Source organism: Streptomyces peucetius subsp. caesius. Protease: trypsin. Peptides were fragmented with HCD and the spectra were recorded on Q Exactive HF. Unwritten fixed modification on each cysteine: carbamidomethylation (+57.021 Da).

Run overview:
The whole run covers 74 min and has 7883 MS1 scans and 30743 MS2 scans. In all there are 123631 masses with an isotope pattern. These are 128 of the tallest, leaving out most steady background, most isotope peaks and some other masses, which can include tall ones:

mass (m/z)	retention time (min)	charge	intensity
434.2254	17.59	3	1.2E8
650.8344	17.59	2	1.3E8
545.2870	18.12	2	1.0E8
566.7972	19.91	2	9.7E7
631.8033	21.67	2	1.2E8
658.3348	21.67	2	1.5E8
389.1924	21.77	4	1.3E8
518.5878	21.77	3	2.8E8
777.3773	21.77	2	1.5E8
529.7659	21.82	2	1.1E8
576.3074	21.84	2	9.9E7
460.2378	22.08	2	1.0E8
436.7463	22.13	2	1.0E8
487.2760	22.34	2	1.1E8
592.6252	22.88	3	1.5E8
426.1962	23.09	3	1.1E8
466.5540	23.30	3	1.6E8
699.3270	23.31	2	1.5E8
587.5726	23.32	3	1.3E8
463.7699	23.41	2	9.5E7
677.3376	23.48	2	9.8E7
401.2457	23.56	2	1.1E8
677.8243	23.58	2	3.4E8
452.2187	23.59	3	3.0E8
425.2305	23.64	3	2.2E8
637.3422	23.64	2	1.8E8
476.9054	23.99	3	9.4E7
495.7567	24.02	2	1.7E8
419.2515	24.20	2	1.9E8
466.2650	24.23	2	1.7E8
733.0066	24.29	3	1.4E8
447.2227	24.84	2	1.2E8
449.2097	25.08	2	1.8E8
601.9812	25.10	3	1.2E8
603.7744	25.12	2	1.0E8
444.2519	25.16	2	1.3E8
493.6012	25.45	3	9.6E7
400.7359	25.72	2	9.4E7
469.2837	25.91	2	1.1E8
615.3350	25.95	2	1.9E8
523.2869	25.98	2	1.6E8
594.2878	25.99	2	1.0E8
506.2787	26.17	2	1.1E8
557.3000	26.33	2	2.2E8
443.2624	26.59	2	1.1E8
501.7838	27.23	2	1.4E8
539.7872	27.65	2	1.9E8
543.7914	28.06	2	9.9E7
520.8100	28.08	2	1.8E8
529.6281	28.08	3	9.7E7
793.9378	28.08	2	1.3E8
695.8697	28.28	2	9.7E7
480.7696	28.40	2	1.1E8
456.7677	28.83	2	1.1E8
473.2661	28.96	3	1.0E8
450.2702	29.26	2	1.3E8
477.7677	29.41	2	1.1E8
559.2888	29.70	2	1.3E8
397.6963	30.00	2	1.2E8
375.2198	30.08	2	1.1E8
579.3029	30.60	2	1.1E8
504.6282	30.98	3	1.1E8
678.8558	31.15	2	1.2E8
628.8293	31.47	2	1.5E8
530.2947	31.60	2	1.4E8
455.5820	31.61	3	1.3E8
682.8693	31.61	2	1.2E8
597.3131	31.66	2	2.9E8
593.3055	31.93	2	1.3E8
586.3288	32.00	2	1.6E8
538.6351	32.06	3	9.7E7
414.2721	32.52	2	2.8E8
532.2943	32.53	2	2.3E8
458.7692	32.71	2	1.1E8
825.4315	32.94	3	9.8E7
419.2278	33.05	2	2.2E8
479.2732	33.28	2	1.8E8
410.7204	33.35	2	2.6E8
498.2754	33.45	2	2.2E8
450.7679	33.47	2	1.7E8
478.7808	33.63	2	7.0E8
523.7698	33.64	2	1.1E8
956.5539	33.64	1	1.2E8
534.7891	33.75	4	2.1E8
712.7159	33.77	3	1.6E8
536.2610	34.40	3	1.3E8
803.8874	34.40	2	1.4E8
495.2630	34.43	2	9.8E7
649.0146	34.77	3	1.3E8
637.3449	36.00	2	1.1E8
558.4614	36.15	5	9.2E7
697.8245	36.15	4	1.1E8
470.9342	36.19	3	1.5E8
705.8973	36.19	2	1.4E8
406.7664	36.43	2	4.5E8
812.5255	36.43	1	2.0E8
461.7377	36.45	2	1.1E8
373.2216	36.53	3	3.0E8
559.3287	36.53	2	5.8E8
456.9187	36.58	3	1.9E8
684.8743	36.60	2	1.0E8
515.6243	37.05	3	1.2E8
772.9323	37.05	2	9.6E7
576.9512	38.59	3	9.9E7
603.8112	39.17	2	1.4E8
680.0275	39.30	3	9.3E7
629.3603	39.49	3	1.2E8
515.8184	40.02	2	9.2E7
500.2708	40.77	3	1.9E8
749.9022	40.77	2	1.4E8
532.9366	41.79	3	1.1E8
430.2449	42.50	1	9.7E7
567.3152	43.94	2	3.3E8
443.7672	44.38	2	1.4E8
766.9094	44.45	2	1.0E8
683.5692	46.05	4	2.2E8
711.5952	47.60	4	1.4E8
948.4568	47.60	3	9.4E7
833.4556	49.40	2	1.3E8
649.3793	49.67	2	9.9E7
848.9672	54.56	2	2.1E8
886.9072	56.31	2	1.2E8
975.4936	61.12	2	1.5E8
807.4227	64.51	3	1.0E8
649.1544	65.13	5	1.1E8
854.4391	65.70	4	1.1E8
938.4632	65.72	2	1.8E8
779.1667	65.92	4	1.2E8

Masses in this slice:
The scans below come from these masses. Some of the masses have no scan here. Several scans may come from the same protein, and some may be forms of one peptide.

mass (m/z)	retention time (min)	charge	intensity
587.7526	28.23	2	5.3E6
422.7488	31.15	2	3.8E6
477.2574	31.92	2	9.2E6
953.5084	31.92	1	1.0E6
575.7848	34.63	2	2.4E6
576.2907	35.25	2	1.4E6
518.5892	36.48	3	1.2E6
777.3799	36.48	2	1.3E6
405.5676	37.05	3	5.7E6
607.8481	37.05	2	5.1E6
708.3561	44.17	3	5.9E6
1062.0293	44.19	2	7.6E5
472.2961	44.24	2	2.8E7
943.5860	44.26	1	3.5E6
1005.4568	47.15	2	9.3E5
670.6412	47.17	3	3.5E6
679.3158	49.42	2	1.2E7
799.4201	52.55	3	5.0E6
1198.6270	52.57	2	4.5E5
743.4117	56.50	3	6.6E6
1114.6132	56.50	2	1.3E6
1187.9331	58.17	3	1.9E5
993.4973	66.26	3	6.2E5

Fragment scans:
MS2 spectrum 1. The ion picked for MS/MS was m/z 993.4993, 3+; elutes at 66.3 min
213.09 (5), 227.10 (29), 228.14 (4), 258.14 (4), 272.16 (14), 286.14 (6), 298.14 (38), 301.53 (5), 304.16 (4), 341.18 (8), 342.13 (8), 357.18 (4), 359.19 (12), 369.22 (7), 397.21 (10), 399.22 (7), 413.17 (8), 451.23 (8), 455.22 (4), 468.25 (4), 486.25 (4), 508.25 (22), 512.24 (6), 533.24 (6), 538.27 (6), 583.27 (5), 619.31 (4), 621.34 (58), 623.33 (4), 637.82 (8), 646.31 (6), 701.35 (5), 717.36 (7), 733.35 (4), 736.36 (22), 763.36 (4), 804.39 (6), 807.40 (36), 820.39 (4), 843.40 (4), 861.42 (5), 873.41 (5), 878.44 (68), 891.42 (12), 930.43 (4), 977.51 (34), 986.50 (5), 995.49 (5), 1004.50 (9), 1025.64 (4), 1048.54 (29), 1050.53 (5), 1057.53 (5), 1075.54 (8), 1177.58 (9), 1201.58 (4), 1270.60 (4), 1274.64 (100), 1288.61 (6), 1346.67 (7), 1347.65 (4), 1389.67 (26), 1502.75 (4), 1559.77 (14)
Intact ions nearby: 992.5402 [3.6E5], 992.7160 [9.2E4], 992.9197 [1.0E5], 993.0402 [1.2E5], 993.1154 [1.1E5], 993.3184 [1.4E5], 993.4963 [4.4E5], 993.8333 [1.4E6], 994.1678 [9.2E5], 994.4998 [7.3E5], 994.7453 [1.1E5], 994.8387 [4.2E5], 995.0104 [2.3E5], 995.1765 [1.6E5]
Peak assignments: 304.16 = y2 | 451.23 = y3 | 508.25 = y4 | 621.34 = y5 | 736.36 = y6 | 807.40 = y7 | 878.44 = y8 | 977.51 = y9 | 1048.54 = y10 | 1177.58 = y11 | 1274.64 = y12 | 637.82 = y12++ | 1389.67 = y13 | 1502.75 = y14 | 1559.77 = y15 | 272.16 = b3 | 359.19 = b4 | 619.31 = b6 | 763.36 = b8 | 820.39 = b9 | 891.42 = b10 | 1004.50 = b11 | 1075.54 = b12 | 341.18 = b4-H2O | 873.41 = b10-H2O | 986.50 = b11-H2O | 1057.53 = b12-H2O | 1201.58 = b14-H2O | 1288.61 = b15-H2O | 213.09 = DP internal | 227.10 = PE internal | 258.14 = AVS internal | 286.14 = GLD internal | 298.14 = PEA internal | 342.13 = DPE internal | 357.18 = VAAD internal | 397.21 = PEAV internal | 399.22 = LGLD internal | 413.17 = DPEA internal | 468.25 = PEAVA internal | 533.24 = PYGSGA internal
Top candidate: TAVSPYGSGALAGSSLGLDPEAVAADLGFER, probability 0.99

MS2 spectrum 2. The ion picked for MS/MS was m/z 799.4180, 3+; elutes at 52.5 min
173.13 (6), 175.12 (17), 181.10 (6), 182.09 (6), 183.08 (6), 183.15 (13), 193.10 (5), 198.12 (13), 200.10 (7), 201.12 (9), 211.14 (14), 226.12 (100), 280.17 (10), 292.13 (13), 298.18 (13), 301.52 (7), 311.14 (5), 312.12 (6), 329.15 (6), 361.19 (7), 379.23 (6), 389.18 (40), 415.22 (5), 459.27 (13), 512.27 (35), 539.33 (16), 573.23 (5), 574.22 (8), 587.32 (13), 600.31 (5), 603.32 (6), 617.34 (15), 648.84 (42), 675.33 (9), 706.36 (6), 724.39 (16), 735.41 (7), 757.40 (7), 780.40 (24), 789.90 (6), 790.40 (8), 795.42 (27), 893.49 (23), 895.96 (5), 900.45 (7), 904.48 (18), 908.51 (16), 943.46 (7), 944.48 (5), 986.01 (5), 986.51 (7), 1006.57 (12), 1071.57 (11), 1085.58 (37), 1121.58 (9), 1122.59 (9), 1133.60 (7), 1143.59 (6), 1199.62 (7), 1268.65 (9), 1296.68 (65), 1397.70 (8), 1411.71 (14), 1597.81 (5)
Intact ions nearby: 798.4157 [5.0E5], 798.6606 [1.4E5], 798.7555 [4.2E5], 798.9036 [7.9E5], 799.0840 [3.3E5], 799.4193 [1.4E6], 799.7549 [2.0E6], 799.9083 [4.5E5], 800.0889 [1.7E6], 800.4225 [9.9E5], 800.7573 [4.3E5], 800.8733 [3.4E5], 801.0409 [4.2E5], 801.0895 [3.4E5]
Peak assignments: 175.12 = y1 | 459.27 = y4 | 587.32 = y5 | 724.39 = y6 | 795.42 = y7 | 908.51 = y8 | 1071.57 = y9 | 1296.68 = y12 | 648.84 = y12++ | 1411.71 = y13 | 706.36 = y13++ | 1597.81 = y15 | 904.48 = y17++ | 986.01 = y18++ | 201.12 = b2 | 298.18 = b3 | 790.40 = y15-H2O++ | 895.96 = y17-NH3++ | 280.17 = b3-H2O | 173.13 = a2 | 226.12 = PGA internal | 292.13 = GAY internal | 389.18 = PQY internal | 512.27 = PLSVD internal | 986.51 = y18++ M+1
Top candidate: VTPQYPLSVDPGAYIAHQGNLR, probability 0.99

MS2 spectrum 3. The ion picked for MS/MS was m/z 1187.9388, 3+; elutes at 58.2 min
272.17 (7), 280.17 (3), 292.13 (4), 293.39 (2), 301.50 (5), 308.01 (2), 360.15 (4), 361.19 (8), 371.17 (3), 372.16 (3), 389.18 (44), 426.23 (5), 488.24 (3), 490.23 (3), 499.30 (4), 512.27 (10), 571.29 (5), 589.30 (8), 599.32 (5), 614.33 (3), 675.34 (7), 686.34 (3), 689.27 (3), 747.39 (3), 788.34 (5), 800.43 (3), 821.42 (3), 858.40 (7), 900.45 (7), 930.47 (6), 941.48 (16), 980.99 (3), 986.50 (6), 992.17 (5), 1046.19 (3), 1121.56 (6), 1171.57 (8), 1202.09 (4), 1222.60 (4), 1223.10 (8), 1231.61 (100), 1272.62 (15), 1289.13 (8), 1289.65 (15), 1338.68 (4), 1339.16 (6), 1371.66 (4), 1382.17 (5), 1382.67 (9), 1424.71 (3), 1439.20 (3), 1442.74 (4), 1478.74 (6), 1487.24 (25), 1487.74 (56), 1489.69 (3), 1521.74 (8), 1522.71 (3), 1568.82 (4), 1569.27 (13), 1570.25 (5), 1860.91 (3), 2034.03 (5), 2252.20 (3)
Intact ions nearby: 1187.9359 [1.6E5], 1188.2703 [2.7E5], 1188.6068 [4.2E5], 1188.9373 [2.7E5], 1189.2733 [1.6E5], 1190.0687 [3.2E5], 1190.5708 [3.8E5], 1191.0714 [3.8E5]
Relative to scan 2, this peptide measures about 1165.56 Da heavier. Moved by the same mass, divided by the ion's charge: scan 2's y12++ to 1231.61 (y22++ here), y13++ to 1289.13 (y23++ here), y17++ to 1487.24 (y27++ here).
Peak assignments: 941.48 = y8 | 980.99 = y17++ | 1231.61 = y22++ | 1289.13 = y23++ | 1382.17 = y25++ | 1487.24 = y27++ | 426.23 = b4 | 589.30 = b5 | 686.34 = b6 | 1223.10 = y22-NH3++ | 1478.74 = y27-NH3++ | 280.17 = b3-H2O | 292.13 = GAY internal | 389.18 = PQY internal | 490.23 = TPQY internal | 512.27 = PLSVD internal | 599.32 = PQYPL internal | 1382.67 = y25++ M+1 | 1487.74 = y27++ M+1
Top candidate: VTPQYPLSVDPGAYIAHQGNLRQDFQSGVTFR, probability 0.90

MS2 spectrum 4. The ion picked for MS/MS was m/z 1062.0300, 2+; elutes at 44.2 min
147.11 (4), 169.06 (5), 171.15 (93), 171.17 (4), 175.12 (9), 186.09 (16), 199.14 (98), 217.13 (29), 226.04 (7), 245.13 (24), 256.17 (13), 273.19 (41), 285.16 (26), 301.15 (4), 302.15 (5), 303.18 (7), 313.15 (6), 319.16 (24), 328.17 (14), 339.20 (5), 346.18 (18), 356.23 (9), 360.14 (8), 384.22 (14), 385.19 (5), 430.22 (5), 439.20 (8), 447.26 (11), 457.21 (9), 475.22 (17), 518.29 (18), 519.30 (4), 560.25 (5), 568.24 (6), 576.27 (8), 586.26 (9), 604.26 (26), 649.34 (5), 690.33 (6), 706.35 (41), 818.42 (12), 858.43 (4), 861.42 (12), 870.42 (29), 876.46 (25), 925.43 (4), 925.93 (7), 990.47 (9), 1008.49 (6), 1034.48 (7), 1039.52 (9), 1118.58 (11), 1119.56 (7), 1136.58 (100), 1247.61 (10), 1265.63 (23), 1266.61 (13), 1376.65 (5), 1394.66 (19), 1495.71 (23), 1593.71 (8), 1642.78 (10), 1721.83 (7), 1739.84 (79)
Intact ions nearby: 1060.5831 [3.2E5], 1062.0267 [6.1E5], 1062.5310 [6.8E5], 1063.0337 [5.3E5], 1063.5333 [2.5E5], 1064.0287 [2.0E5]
Peak assignments: 147.11 = y1 | 319.16 = y3 | 447.26 = y4 | 518.29 = y5 | 649.34 = y6 | 706.35 = y7 | 876.46 = y9 | 1039.52 = y10 | 1136.58 = y11 | 1265.63 = y12 | 1394.66 = y13 | 1495.71 = y14 | 1642.78 = y15 | 1739.84 = y16 | 870.42 = y16++ | 199.14 = b2 | 256.17 = b3 | 384.22 = b4 | 858.43 = b8 | 301.15 = y3-H2O | 1118.58 = y11-H2O | 1119.56 = y11-NH3 | 1376.65 = y13-H2O | 1721.83 = y16-H2O | 861.42 = y16-H2O++ | 925.93 = y17-NH3++ | 171.15 = a2 | 356.23 = a4 | 186.09 = GQ internal | 217.13 = PF-CO internal | 245.13 = PF internal | 285.16 = VGQ internal | 302.15 = IGM internal | 328.17 = PFT-H2O internal | 346.18 = PFT internal | 360.14 = TEE internal | 475.22 = PFTE internal | 604.26 = PFTEE internal
Top candidate: VVGQPFTEEPYGIGMAKGDK, probability 0.99

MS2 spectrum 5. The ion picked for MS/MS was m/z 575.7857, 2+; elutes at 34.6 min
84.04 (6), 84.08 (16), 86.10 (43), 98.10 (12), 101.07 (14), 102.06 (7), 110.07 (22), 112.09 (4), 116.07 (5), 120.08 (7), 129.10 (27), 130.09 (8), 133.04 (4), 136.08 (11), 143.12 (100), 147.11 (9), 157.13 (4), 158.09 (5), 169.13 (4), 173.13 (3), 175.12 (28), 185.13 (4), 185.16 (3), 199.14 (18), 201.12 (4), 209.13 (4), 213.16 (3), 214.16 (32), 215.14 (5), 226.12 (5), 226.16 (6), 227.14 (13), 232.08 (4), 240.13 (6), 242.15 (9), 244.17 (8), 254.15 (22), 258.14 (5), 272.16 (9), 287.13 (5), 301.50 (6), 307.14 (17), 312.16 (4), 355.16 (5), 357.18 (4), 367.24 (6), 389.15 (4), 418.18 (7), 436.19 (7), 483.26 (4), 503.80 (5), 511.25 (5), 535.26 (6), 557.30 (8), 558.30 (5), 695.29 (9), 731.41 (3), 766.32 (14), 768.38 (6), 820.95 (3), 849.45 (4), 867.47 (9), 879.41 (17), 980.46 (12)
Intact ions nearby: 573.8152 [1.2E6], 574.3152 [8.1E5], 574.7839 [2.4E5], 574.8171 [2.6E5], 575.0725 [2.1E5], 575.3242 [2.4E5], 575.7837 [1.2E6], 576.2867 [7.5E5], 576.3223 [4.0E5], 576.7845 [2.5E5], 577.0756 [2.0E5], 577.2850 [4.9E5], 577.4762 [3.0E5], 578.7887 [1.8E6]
Peak assignments: -
Top candidate: no confident match

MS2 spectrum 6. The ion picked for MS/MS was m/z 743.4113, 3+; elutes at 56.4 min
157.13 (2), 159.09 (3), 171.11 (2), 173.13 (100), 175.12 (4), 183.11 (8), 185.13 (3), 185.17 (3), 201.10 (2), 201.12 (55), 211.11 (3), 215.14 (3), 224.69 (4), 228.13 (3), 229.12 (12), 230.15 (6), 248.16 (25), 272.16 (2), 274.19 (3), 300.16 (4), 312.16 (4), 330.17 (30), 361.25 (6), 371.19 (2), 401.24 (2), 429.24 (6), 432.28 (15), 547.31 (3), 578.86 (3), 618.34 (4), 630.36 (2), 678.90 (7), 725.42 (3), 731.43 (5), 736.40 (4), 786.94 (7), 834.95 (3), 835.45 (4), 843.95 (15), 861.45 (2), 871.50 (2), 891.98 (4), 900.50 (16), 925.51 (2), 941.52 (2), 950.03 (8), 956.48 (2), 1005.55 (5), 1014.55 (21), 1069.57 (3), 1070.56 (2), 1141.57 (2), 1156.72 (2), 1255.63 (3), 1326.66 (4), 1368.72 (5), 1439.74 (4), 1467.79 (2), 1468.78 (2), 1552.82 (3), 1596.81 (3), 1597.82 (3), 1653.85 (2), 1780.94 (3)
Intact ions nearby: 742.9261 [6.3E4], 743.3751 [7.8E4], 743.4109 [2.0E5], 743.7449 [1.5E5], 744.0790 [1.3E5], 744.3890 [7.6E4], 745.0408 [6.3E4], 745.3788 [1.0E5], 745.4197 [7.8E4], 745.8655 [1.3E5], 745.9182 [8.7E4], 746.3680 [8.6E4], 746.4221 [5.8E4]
Peak assignments: 248.16 = y2 | 361.25 = y3 | 432.28 = y4 | 547.31 = y5 | 618.34 = y6 | 731.43 = y7 | 1156.72 = y11 | 578.86 = y11++ | 678.90 = y13++ | 736.40 = y14++ | 786.94 = y15++ | 843.95 = y16++ | 900.50 = y17++ | 950.03 = y18++ | 1014.55 = y19++ | 201.12 = b2 | 330.17 = b3 | 429.24 = b4 | 230.15 = y2-H2O | 834.95 = y16-H2O++ | 835.45 = y16-NH3++ | 891.98 = y17-NH3++ | 941.52 = y18-NH3++ | 1005.55 = y19-H2O++ | 183.11 = b2-H2O | 312.16 = b3-H2O | 173.13 = a2 | 401.24 = a4 | 157.13 = LA-CO internal | 185.13 = LA internal | 211.11 = VE-H2O internal | 215.14 = LT internal | 228.13 = LN internal | 229.12 = VE internal | 300.16 = LAD internal
Top candidate: TVEVLNTDAEGRLVLADALTK, probability 0.99

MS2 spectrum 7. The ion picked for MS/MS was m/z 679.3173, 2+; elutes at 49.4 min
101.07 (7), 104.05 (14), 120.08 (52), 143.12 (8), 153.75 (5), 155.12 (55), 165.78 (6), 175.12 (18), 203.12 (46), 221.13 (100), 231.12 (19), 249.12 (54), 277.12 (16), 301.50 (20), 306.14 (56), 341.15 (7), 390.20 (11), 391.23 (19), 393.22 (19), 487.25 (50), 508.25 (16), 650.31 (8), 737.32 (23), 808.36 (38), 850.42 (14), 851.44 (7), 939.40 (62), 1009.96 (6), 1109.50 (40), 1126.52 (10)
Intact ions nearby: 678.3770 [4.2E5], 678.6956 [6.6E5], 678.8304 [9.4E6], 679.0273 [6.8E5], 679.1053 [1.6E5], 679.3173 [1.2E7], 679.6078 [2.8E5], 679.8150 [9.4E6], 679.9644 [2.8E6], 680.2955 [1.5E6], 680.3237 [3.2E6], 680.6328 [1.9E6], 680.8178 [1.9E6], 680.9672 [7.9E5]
Peak assignments: 175.12 = y1 | 393.22 = y3 | 508.25 = y4 | 737.32 = y6 | 808.36 = y7 | 939.40 = y8 | 1109.50 = y10 | 249.12 = b2 | 306.14 = b3 | 231.12 = b2-H2O | 221.13 = a2 | 104.05 = M immonium | 120.08 = F immonium
Top candidate: TFGIMANDDAFR, probability 0.99

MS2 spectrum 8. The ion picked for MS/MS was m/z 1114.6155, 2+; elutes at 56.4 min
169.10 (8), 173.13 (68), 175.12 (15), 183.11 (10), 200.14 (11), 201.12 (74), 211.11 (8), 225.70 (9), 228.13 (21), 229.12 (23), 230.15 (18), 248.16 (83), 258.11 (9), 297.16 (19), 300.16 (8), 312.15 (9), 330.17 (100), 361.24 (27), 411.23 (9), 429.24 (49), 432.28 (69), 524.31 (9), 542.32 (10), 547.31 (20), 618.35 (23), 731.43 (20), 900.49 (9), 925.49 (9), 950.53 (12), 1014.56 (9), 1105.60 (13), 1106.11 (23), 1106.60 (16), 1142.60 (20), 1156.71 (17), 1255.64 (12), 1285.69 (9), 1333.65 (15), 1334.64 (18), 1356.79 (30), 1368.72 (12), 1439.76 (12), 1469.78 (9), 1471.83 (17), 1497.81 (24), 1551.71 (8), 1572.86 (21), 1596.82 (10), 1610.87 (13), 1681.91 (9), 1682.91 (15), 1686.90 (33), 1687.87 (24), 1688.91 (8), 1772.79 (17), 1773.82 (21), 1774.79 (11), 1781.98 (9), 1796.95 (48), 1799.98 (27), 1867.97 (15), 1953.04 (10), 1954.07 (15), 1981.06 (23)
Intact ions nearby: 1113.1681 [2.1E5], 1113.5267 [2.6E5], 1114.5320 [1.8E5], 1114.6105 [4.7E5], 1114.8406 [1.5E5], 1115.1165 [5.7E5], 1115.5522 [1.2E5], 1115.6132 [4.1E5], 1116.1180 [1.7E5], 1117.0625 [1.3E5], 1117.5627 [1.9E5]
The same neutral mass as scan 6, in a different charge state and at about the same time. The peaks in common include scan 6's y3, y4, y5, y6, y7, y11, y17++ and y19++.
Peak assignments: 248.16 = y2 | 361.24 = y3 | 432.28 = y4 | 547.31 = y5 | 618.35 = y6 | 731.43 = y7 | 1156.71 = y11 | 1356.79 = y13 | 1471.83 = y14 | 1572.86 = y15 | 1686.90 = y16 | 1799.98 = y17 | 900.49 = y17++ | 1014.56 = y19++ | 201.12 = b2 | 330.17 = b3 | 429.24 = b4 | 542.32 = b5 | 1497.81 = b14 | 1610.87 = b15 | 1681.91 = b16 | 1796.95 = b17 | 1867.97 = b18 | 1981.06 = b19 | 230.15 = y2-H2O | 1781.98 = y17-H2O | 183.11 = b2-H2O | 312.15 = b3-H2O | 411.23 = b4-H2O | 524.31 = b5-H2O | 925.49 = b18-H2O++ | 173.13 = a2 | 1105.60 = p-H2O++ | 1106.11 = p-NH3++ | 200.14 = LN-CO internal | 211.11 = VE-H2O internal | 228.13 = LN internal | 229.12 = VE internal | 258.11 = AEG internal | 300.16 = LAD internal | 1682.91 = b16 M+1
Top candidate: TVEVLNTDAEGRLVLADALTK, probability 0.99

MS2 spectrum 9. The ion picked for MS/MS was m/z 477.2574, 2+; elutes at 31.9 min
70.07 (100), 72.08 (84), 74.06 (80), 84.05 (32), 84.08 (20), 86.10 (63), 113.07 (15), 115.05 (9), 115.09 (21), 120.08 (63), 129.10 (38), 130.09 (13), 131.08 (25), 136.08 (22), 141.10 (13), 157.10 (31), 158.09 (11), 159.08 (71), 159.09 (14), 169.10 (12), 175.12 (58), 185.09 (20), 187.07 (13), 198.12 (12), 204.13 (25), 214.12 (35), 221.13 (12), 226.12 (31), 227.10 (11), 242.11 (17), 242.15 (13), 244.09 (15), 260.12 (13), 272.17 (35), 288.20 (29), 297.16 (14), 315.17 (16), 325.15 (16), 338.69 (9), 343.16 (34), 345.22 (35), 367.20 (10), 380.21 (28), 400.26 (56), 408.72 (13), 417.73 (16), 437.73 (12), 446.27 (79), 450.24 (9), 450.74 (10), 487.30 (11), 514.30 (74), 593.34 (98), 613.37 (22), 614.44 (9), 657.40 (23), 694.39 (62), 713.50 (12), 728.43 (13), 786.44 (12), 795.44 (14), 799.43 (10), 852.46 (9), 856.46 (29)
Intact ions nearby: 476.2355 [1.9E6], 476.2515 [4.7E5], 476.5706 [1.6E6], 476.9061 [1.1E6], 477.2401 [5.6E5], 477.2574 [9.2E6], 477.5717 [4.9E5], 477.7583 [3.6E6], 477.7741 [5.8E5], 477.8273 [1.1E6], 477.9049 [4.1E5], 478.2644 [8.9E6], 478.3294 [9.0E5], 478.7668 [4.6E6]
Peak assignments: 175.12 = y1 | 288.20 = y2 | 345.22 = y3 | 446.27 = y4 | 593.34 = y5 | 694.39 = y6 | 795.44 = y7 | 852.46 = y8 | 159.08 = b2 | 260.12 = b3 | 158.09 = y1-NH3 | 338.69 = y6-H2O++ | 417.73 = y8-H2O++ | 242.11 = b3-H2O | 343.16 = b4-H2O | 74.06 = a1 | 131.08 = a2 | 86.10 = L/I immonium | 120.08 = F immonium
Top candidate: TGTTFTGLR, probability 0.99

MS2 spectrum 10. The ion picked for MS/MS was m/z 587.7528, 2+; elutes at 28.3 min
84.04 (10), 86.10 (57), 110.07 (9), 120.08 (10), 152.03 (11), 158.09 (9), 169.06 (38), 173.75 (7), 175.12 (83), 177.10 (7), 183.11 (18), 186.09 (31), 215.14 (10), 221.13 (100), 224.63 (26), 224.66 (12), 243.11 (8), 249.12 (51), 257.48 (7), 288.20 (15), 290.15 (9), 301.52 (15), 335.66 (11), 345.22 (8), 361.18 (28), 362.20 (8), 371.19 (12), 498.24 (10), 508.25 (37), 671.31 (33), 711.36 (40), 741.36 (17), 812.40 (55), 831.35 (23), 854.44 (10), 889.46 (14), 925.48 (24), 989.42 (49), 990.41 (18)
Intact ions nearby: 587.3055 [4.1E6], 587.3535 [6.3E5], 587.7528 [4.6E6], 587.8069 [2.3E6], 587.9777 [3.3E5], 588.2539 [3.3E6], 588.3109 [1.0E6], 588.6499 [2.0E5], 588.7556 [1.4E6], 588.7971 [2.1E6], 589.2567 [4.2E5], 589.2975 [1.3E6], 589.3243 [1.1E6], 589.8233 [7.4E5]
Peak assignments: 175.12 = y1 | 290.15 = y2 | 361.18 = y3 | 508.25 = y4 | 671.31 = y5 | 831.35 = y6 | 989.42 = y8 | 186.09 = b2 | 243.11 = b3 | 169.06 = b2-NH3 | 158.09 = a2 | 84.04 = Q-NH3 immonium | 120.08 = F immonium
Top candidate: GQGTCYFADR, probability 0.99

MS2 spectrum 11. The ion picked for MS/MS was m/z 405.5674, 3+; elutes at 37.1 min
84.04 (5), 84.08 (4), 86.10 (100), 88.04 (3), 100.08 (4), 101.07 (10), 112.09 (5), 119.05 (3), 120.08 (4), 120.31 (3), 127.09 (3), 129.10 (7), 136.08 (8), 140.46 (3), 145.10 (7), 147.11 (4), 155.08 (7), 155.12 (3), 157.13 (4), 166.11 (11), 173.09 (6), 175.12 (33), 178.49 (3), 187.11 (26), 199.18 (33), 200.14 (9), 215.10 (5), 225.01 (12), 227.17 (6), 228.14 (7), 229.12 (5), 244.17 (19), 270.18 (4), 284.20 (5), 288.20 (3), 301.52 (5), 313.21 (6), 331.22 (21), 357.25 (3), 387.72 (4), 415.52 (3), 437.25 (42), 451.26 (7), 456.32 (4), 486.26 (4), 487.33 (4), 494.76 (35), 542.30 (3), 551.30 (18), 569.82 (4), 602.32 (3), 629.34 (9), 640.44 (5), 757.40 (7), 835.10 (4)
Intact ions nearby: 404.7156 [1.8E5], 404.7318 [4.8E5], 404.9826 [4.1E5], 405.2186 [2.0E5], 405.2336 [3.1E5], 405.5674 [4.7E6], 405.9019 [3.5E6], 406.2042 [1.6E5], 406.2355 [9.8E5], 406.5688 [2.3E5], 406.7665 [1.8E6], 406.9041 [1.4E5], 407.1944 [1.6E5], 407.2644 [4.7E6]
Peak assignments: 175.12 = y1 | 331.22 = y2 | 166.11 = y2++ | 387.72 = y6++ | 437.25 = y7++ | 494.76 = y8++ | 551.30 = y9++ | 227.17 = b2 | 313.21 = y2-H2O | 542.30 = y4-NH3 | 629.34 = y5-NH3 | 757.40 = y6-NH3 | 486.26 = y8-NH3++ | 199.18 = a2 | 187.11 = DV-CO internal | 200.14 = VQ-CO internal | 215.10 = DV internal | 228.14 = VQ internal | 229.12 = LD internal | 84.04 = Q-NH3 immonium | 86.10 = L/I immonium | 88.04 = D immonium | 101.07 = Q immonium | 112.09 = R-NH3 immonium
Top candidate: LLDVQSLDRR, probability 0.99

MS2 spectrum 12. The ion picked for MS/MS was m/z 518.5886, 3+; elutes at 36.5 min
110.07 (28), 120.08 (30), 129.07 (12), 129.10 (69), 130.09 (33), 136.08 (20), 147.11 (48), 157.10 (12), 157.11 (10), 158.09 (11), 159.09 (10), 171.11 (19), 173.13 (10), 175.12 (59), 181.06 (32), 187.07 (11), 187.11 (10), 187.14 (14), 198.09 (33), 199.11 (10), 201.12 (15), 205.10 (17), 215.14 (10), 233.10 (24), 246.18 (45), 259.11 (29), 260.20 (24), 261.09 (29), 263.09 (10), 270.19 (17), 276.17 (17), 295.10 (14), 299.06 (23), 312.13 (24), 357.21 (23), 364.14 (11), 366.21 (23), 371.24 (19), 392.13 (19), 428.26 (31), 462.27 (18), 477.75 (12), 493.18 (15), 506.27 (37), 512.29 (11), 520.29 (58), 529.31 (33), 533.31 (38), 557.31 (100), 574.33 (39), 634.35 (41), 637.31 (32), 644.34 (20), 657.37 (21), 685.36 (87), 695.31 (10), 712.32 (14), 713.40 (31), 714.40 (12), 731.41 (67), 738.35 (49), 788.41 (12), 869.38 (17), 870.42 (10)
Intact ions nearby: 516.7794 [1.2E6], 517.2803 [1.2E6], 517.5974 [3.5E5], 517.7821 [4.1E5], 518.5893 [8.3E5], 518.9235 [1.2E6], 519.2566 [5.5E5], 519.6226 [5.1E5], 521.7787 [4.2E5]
Peak assignments: 147.11 = y1 | 246.18 = y2 | 506.27 = y4 | 637.31 = y5 | 738.35 = y6 | 270.19 = b2 | 371.24 = b3 | 428.26 = b4 | 557.31 = b5 | 685.36 = b6 | 129.10 = y1-H2O | 130.09 = y1-NH3 | 357.21 = y3-H2O | 529.31 = a5 | 657.37 = a6 | 364.14 = MTM internal | 493.18 = TMME internal
Top candidate: RLTGEQMTMMEVK, probability 0.99

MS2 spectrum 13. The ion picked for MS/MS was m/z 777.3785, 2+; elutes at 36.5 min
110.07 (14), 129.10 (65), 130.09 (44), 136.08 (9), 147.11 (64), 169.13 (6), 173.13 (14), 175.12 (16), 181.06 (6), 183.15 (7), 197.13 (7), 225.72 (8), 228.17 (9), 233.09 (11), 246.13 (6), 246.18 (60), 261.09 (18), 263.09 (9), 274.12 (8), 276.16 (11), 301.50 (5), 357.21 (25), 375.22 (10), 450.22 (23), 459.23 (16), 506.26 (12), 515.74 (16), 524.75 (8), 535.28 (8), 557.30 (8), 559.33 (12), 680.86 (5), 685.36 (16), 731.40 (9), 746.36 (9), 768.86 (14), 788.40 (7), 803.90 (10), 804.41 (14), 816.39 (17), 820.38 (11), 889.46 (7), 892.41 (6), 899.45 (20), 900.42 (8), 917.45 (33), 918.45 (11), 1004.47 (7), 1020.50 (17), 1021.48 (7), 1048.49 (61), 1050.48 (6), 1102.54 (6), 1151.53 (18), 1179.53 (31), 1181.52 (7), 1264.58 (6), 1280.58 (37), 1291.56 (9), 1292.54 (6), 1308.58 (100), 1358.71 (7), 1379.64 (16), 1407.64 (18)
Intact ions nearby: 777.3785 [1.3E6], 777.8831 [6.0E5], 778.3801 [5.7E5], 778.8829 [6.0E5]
Same neutral mass as scan 12, at another charge and at about the same time. Recurring here: scan 12's b5, b6, y1, y2 and y4.
Peak assignments: 147.11 = y1 | 246.18 = y2 | 375.22 = y3 | 506.26 = y4 | 557.30 = b5 | 685.36 = b6 | 816.39 = b7 | 917.45 = b8 | 459.23 = b8++ | 1048.49 = b9 | 524.75 = b9++ | 1179.53 = b10 | 1308.58 = b11 | 1407.64 = b12 | 129.10 = y1-H2O | 130.09 = y1-NH3 | 228.17 = y2-H2O | 357.21 = y3-H2O | 1379.64 = y12-H2O | 899.45 = b8-H2O | 900.42 = b8-NH3 | 450.22 = b8-H2O++ | 515.74 = b9-H2O++ | 1291.56 = b11-NH3 | 1020.50 = a9 | 1151.53 = a10 | 1280.58 = a11 | 768.86 = p-NH3++ | 233.09 = MT internal | 261.09 = ME internal | 263.09 = MM internal
Top candidate: RLTGEQMTMMEVK, probability 0.99

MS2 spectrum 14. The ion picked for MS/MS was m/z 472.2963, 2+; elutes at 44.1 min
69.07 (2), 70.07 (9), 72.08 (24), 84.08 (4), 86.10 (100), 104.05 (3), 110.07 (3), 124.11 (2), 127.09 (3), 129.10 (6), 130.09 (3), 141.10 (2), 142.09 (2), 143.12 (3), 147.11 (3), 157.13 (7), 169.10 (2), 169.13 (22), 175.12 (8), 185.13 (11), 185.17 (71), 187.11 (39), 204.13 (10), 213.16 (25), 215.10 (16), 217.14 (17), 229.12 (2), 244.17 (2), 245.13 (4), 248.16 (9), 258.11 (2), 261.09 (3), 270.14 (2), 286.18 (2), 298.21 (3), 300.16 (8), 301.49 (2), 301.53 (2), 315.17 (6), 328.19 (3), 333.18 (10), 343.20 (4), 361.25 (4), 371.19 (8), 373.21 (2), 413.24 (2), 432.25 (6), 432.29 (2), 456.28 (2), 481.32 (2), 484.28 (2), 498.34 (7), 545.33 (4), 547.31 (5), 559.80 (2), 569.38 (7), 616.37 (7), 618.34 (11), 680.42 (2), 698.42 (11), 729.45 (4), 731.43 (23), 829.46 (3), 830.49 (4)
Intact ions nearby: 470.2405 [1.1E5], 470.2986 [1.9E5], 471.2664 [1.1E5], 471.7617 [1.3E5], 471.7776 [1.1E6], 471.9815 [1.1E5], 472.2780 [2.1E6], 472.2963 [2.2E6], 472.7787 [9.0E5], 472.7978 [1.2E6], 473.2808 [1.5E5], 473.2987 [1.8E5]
Against scan 6, this peptide measures about 1284.63 Da lighter. The peaks in common include that scan's y2, y3, y5, y6 and y7.
Peak assignments: 147.11 = y1 | 248.16 = y2 | 361.25 = y3 | 547.31 = y5 | 618.34 = y6 | 731.43 = y7 | 213.16 = b2 | 129.10 = y1-H2O | 130.09 = y1-NH3 | 185.17 = a2 | 157.13 = LA-CO internal | 185.13 = LA internal | 258.11 = ADA internal | 286.18 = ALT internal | 300.16 = LAD internal | 371.19 = LADA internal | 72.08 = V immonium | 84.08 = K-NH3 immonium | 86.10 = L/I immonium
Top candidate: LVLADALTK, probability 0.99
Probable second peptide in the scan: IMEAPLLR [z=2] - 175.12 = y1 | 245.13 = b2 | 498.34 = y4 | 569.38 = y5 | 698.42 = y6 | 829.46 = y7

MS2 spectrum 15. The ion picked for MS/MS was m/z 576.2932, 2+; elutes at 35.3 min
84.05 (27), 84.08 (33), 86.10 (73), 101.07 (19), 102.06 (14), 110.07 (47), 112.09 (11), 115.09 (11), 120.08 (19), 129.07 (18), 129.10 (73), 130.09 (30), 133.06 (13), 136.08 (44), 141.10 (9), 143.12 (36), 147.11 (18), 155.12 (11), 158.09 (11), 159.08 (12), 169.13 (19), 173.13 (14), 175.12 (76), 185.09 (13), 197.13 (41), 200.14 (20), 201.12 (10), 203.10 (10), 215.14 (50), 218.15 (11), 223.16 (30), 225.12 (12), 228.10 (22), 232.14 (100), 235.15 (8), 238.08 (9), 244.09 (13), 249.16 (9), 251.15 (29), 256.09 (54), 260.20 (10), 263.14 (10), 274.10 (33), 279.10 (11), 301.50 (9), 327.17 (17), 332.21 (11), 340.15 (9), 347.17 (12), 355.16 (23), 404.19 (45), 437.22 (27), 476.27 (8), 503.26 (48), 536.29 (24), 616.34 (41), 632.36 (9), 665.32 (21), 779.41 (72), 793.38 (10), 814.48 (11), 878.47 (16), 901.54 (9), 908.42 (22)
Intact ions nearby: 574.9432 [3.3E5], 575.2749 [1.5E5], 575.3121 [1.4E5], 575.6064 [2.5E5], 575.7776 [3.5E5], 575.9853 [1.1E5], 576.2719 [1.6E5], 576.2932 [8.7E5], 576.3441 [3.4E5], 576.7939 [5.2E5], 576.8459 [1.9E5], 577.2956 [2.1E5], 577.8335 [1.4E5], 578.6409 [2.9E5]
Peak assignments: 175.12 = y1 | 232.14 = y2 | 347.17 = y3 | 404.19 = y4 | 503.26 = y5 | 616.34 = y6 | 779.41 = y7 | 878.47 = y8 | 274.10 = b3 | 158.09 = y1-NH3 | 256.09 = b3-H2O | 355.16 = b4-H2O | 159.08 = GT internal | 173.13 = TV-CO internal | 201.12 = TV internal | 235.15 = VY-CO internal | 263.14 = VY internal | 86.10 = L/I immonium | 112.09 = R-NH3 immonium | 136.08 = Y immonium
Top candidate: DGTVYLVGDGR, probability 0.90

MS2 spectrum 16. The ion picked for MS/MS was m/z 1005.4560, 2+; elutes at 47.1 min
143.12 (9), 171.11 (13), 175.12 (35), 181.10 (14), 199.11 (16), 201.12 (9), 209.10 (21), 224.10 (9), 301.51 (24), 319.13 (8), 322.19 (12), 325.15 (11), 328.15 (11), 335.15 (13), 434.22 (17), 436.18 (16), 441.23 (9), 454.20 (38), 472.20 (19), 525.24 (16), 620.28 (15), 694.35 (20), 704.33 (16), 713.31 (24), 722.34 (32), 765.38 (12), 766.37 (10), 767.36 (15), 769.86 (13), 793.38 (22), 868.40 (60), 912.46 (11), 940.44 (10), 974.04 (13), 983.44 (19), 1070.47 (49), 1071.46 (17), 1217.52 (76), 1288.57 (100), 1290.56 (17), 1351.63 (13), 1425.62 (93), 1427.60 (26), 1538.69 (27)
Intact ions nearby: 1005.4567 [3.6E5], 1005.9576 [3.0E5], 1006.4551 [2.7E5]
Peak assignments: 175.12 = y1 | 335.15 = y2 | 434.22 = y3 | 620.28 = y5 | 767.36 = y6 | 868.40 = y7 | 983.44 = y8 | 1070.47 = y9 | 1217.52 = y10 | 1288.57 = y11 | 1425.62 = y12 | 713.31 = y12++ | 1538.69 = y13 | 769.86 = y13++ | 472.20 = b5 | 722.34 = b7 | 793.38 = b8 | 940.44 = b9 | 224.10 = b3-H2O | 325.15 = b4-H2O | 454.20 = b5-H2O | 704.33 = b7-H2O | 694.35 = a7 | 765.38 = a8 | 912.46 = a9 | 171.11 = PT-CO internal | 181.10 = PT-H2O internal | 199.11 = PT internal | 209.10 = HA internal | 322.19 = LHA internal | 328.15 = PTE internal
Top candidate: SGPTELHAFSDTFGEVCR, probability 0.99

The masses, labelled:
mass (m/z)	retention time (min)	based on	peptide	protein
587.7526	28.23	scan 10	GQGTCYFADR	AIM24 family protein (A0ABY6IL95)
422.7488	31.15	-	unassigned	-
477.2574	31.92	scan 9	TGTTFTGLR	AIM24 family protein (A0ABY6IL95)
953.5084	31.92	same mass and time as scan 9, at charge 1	TGTTFTGLR	AIM24 family protein (A0ABY6IL95)
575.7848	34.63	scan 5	unassigned	-
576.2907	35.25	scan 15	DGTVYLVGDGR	-
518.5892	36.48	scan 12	RLTGEQMTMMEVK	AIM24 family protein (A0ABY6IL95)
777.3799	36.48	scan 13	RLTGEQMTMMEVK	AIM24 family protein (A0ABY6IL95)
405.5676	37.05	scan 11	LLDVQSLDRR	-
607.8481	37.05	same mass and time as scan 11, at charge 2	LLDVQSLDRR	-
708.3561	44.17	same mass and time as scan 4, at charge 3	VVGQPFTEEPYGIGMAKGDK	-
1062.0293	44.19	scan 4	VVGQPFTEEPYGIGMAKGDK	-
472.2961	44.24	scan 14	LVLADALTK	pepA
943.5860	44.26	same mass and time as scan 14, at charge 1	LVLADALTK	pepA
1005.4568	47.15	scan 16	SGPTELHAFSDTFGEVCR	-
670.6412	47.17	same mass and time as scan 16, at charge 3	SGPTELHAFSDTFGEVCR	-
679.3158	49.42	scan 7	TFGIMANDDAFR	pepA
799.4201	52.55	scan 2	VTPQYPLSVDPGAYIAHQGNLR	AIM24 family protein (A0ABY6IL95)
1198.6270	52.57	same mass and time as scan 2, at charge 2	VTPQYPLSVDPGAYIAHQGNLR	AIM24 family protein (A0ABY6IL95)
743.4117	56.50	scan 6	TVEVLNTDAEGRLVLADALTK	pepA
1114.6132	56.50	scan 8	TVEVLNTDAEGRLVLADALTK	pepA
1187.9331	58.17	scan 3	VTPQYPLSVDPGAYIAHQGNLRQDFQSGVTFR	AIM24 family protein (A0ABY6IL95)
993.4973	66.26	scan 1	TAVSPYGSGALAGSSLGLDPEAVAADLGFER	-

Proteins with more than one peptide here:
- Scans 2, 3, 9, 10, 12 and 13: 5 peptides of AIM24 family protein (OGH68_25230, A0ABY6IL95). These scans cover residues 52-74, 104-112 and 144-175 of its 210 residues.
- Scans 6, 7, 8 and 14: 3 peptides of Probable cytosol aminopeptidase (pepA, A0ABY6I793). These scans cover residues 340-360 and 387-398 of its 503 residues.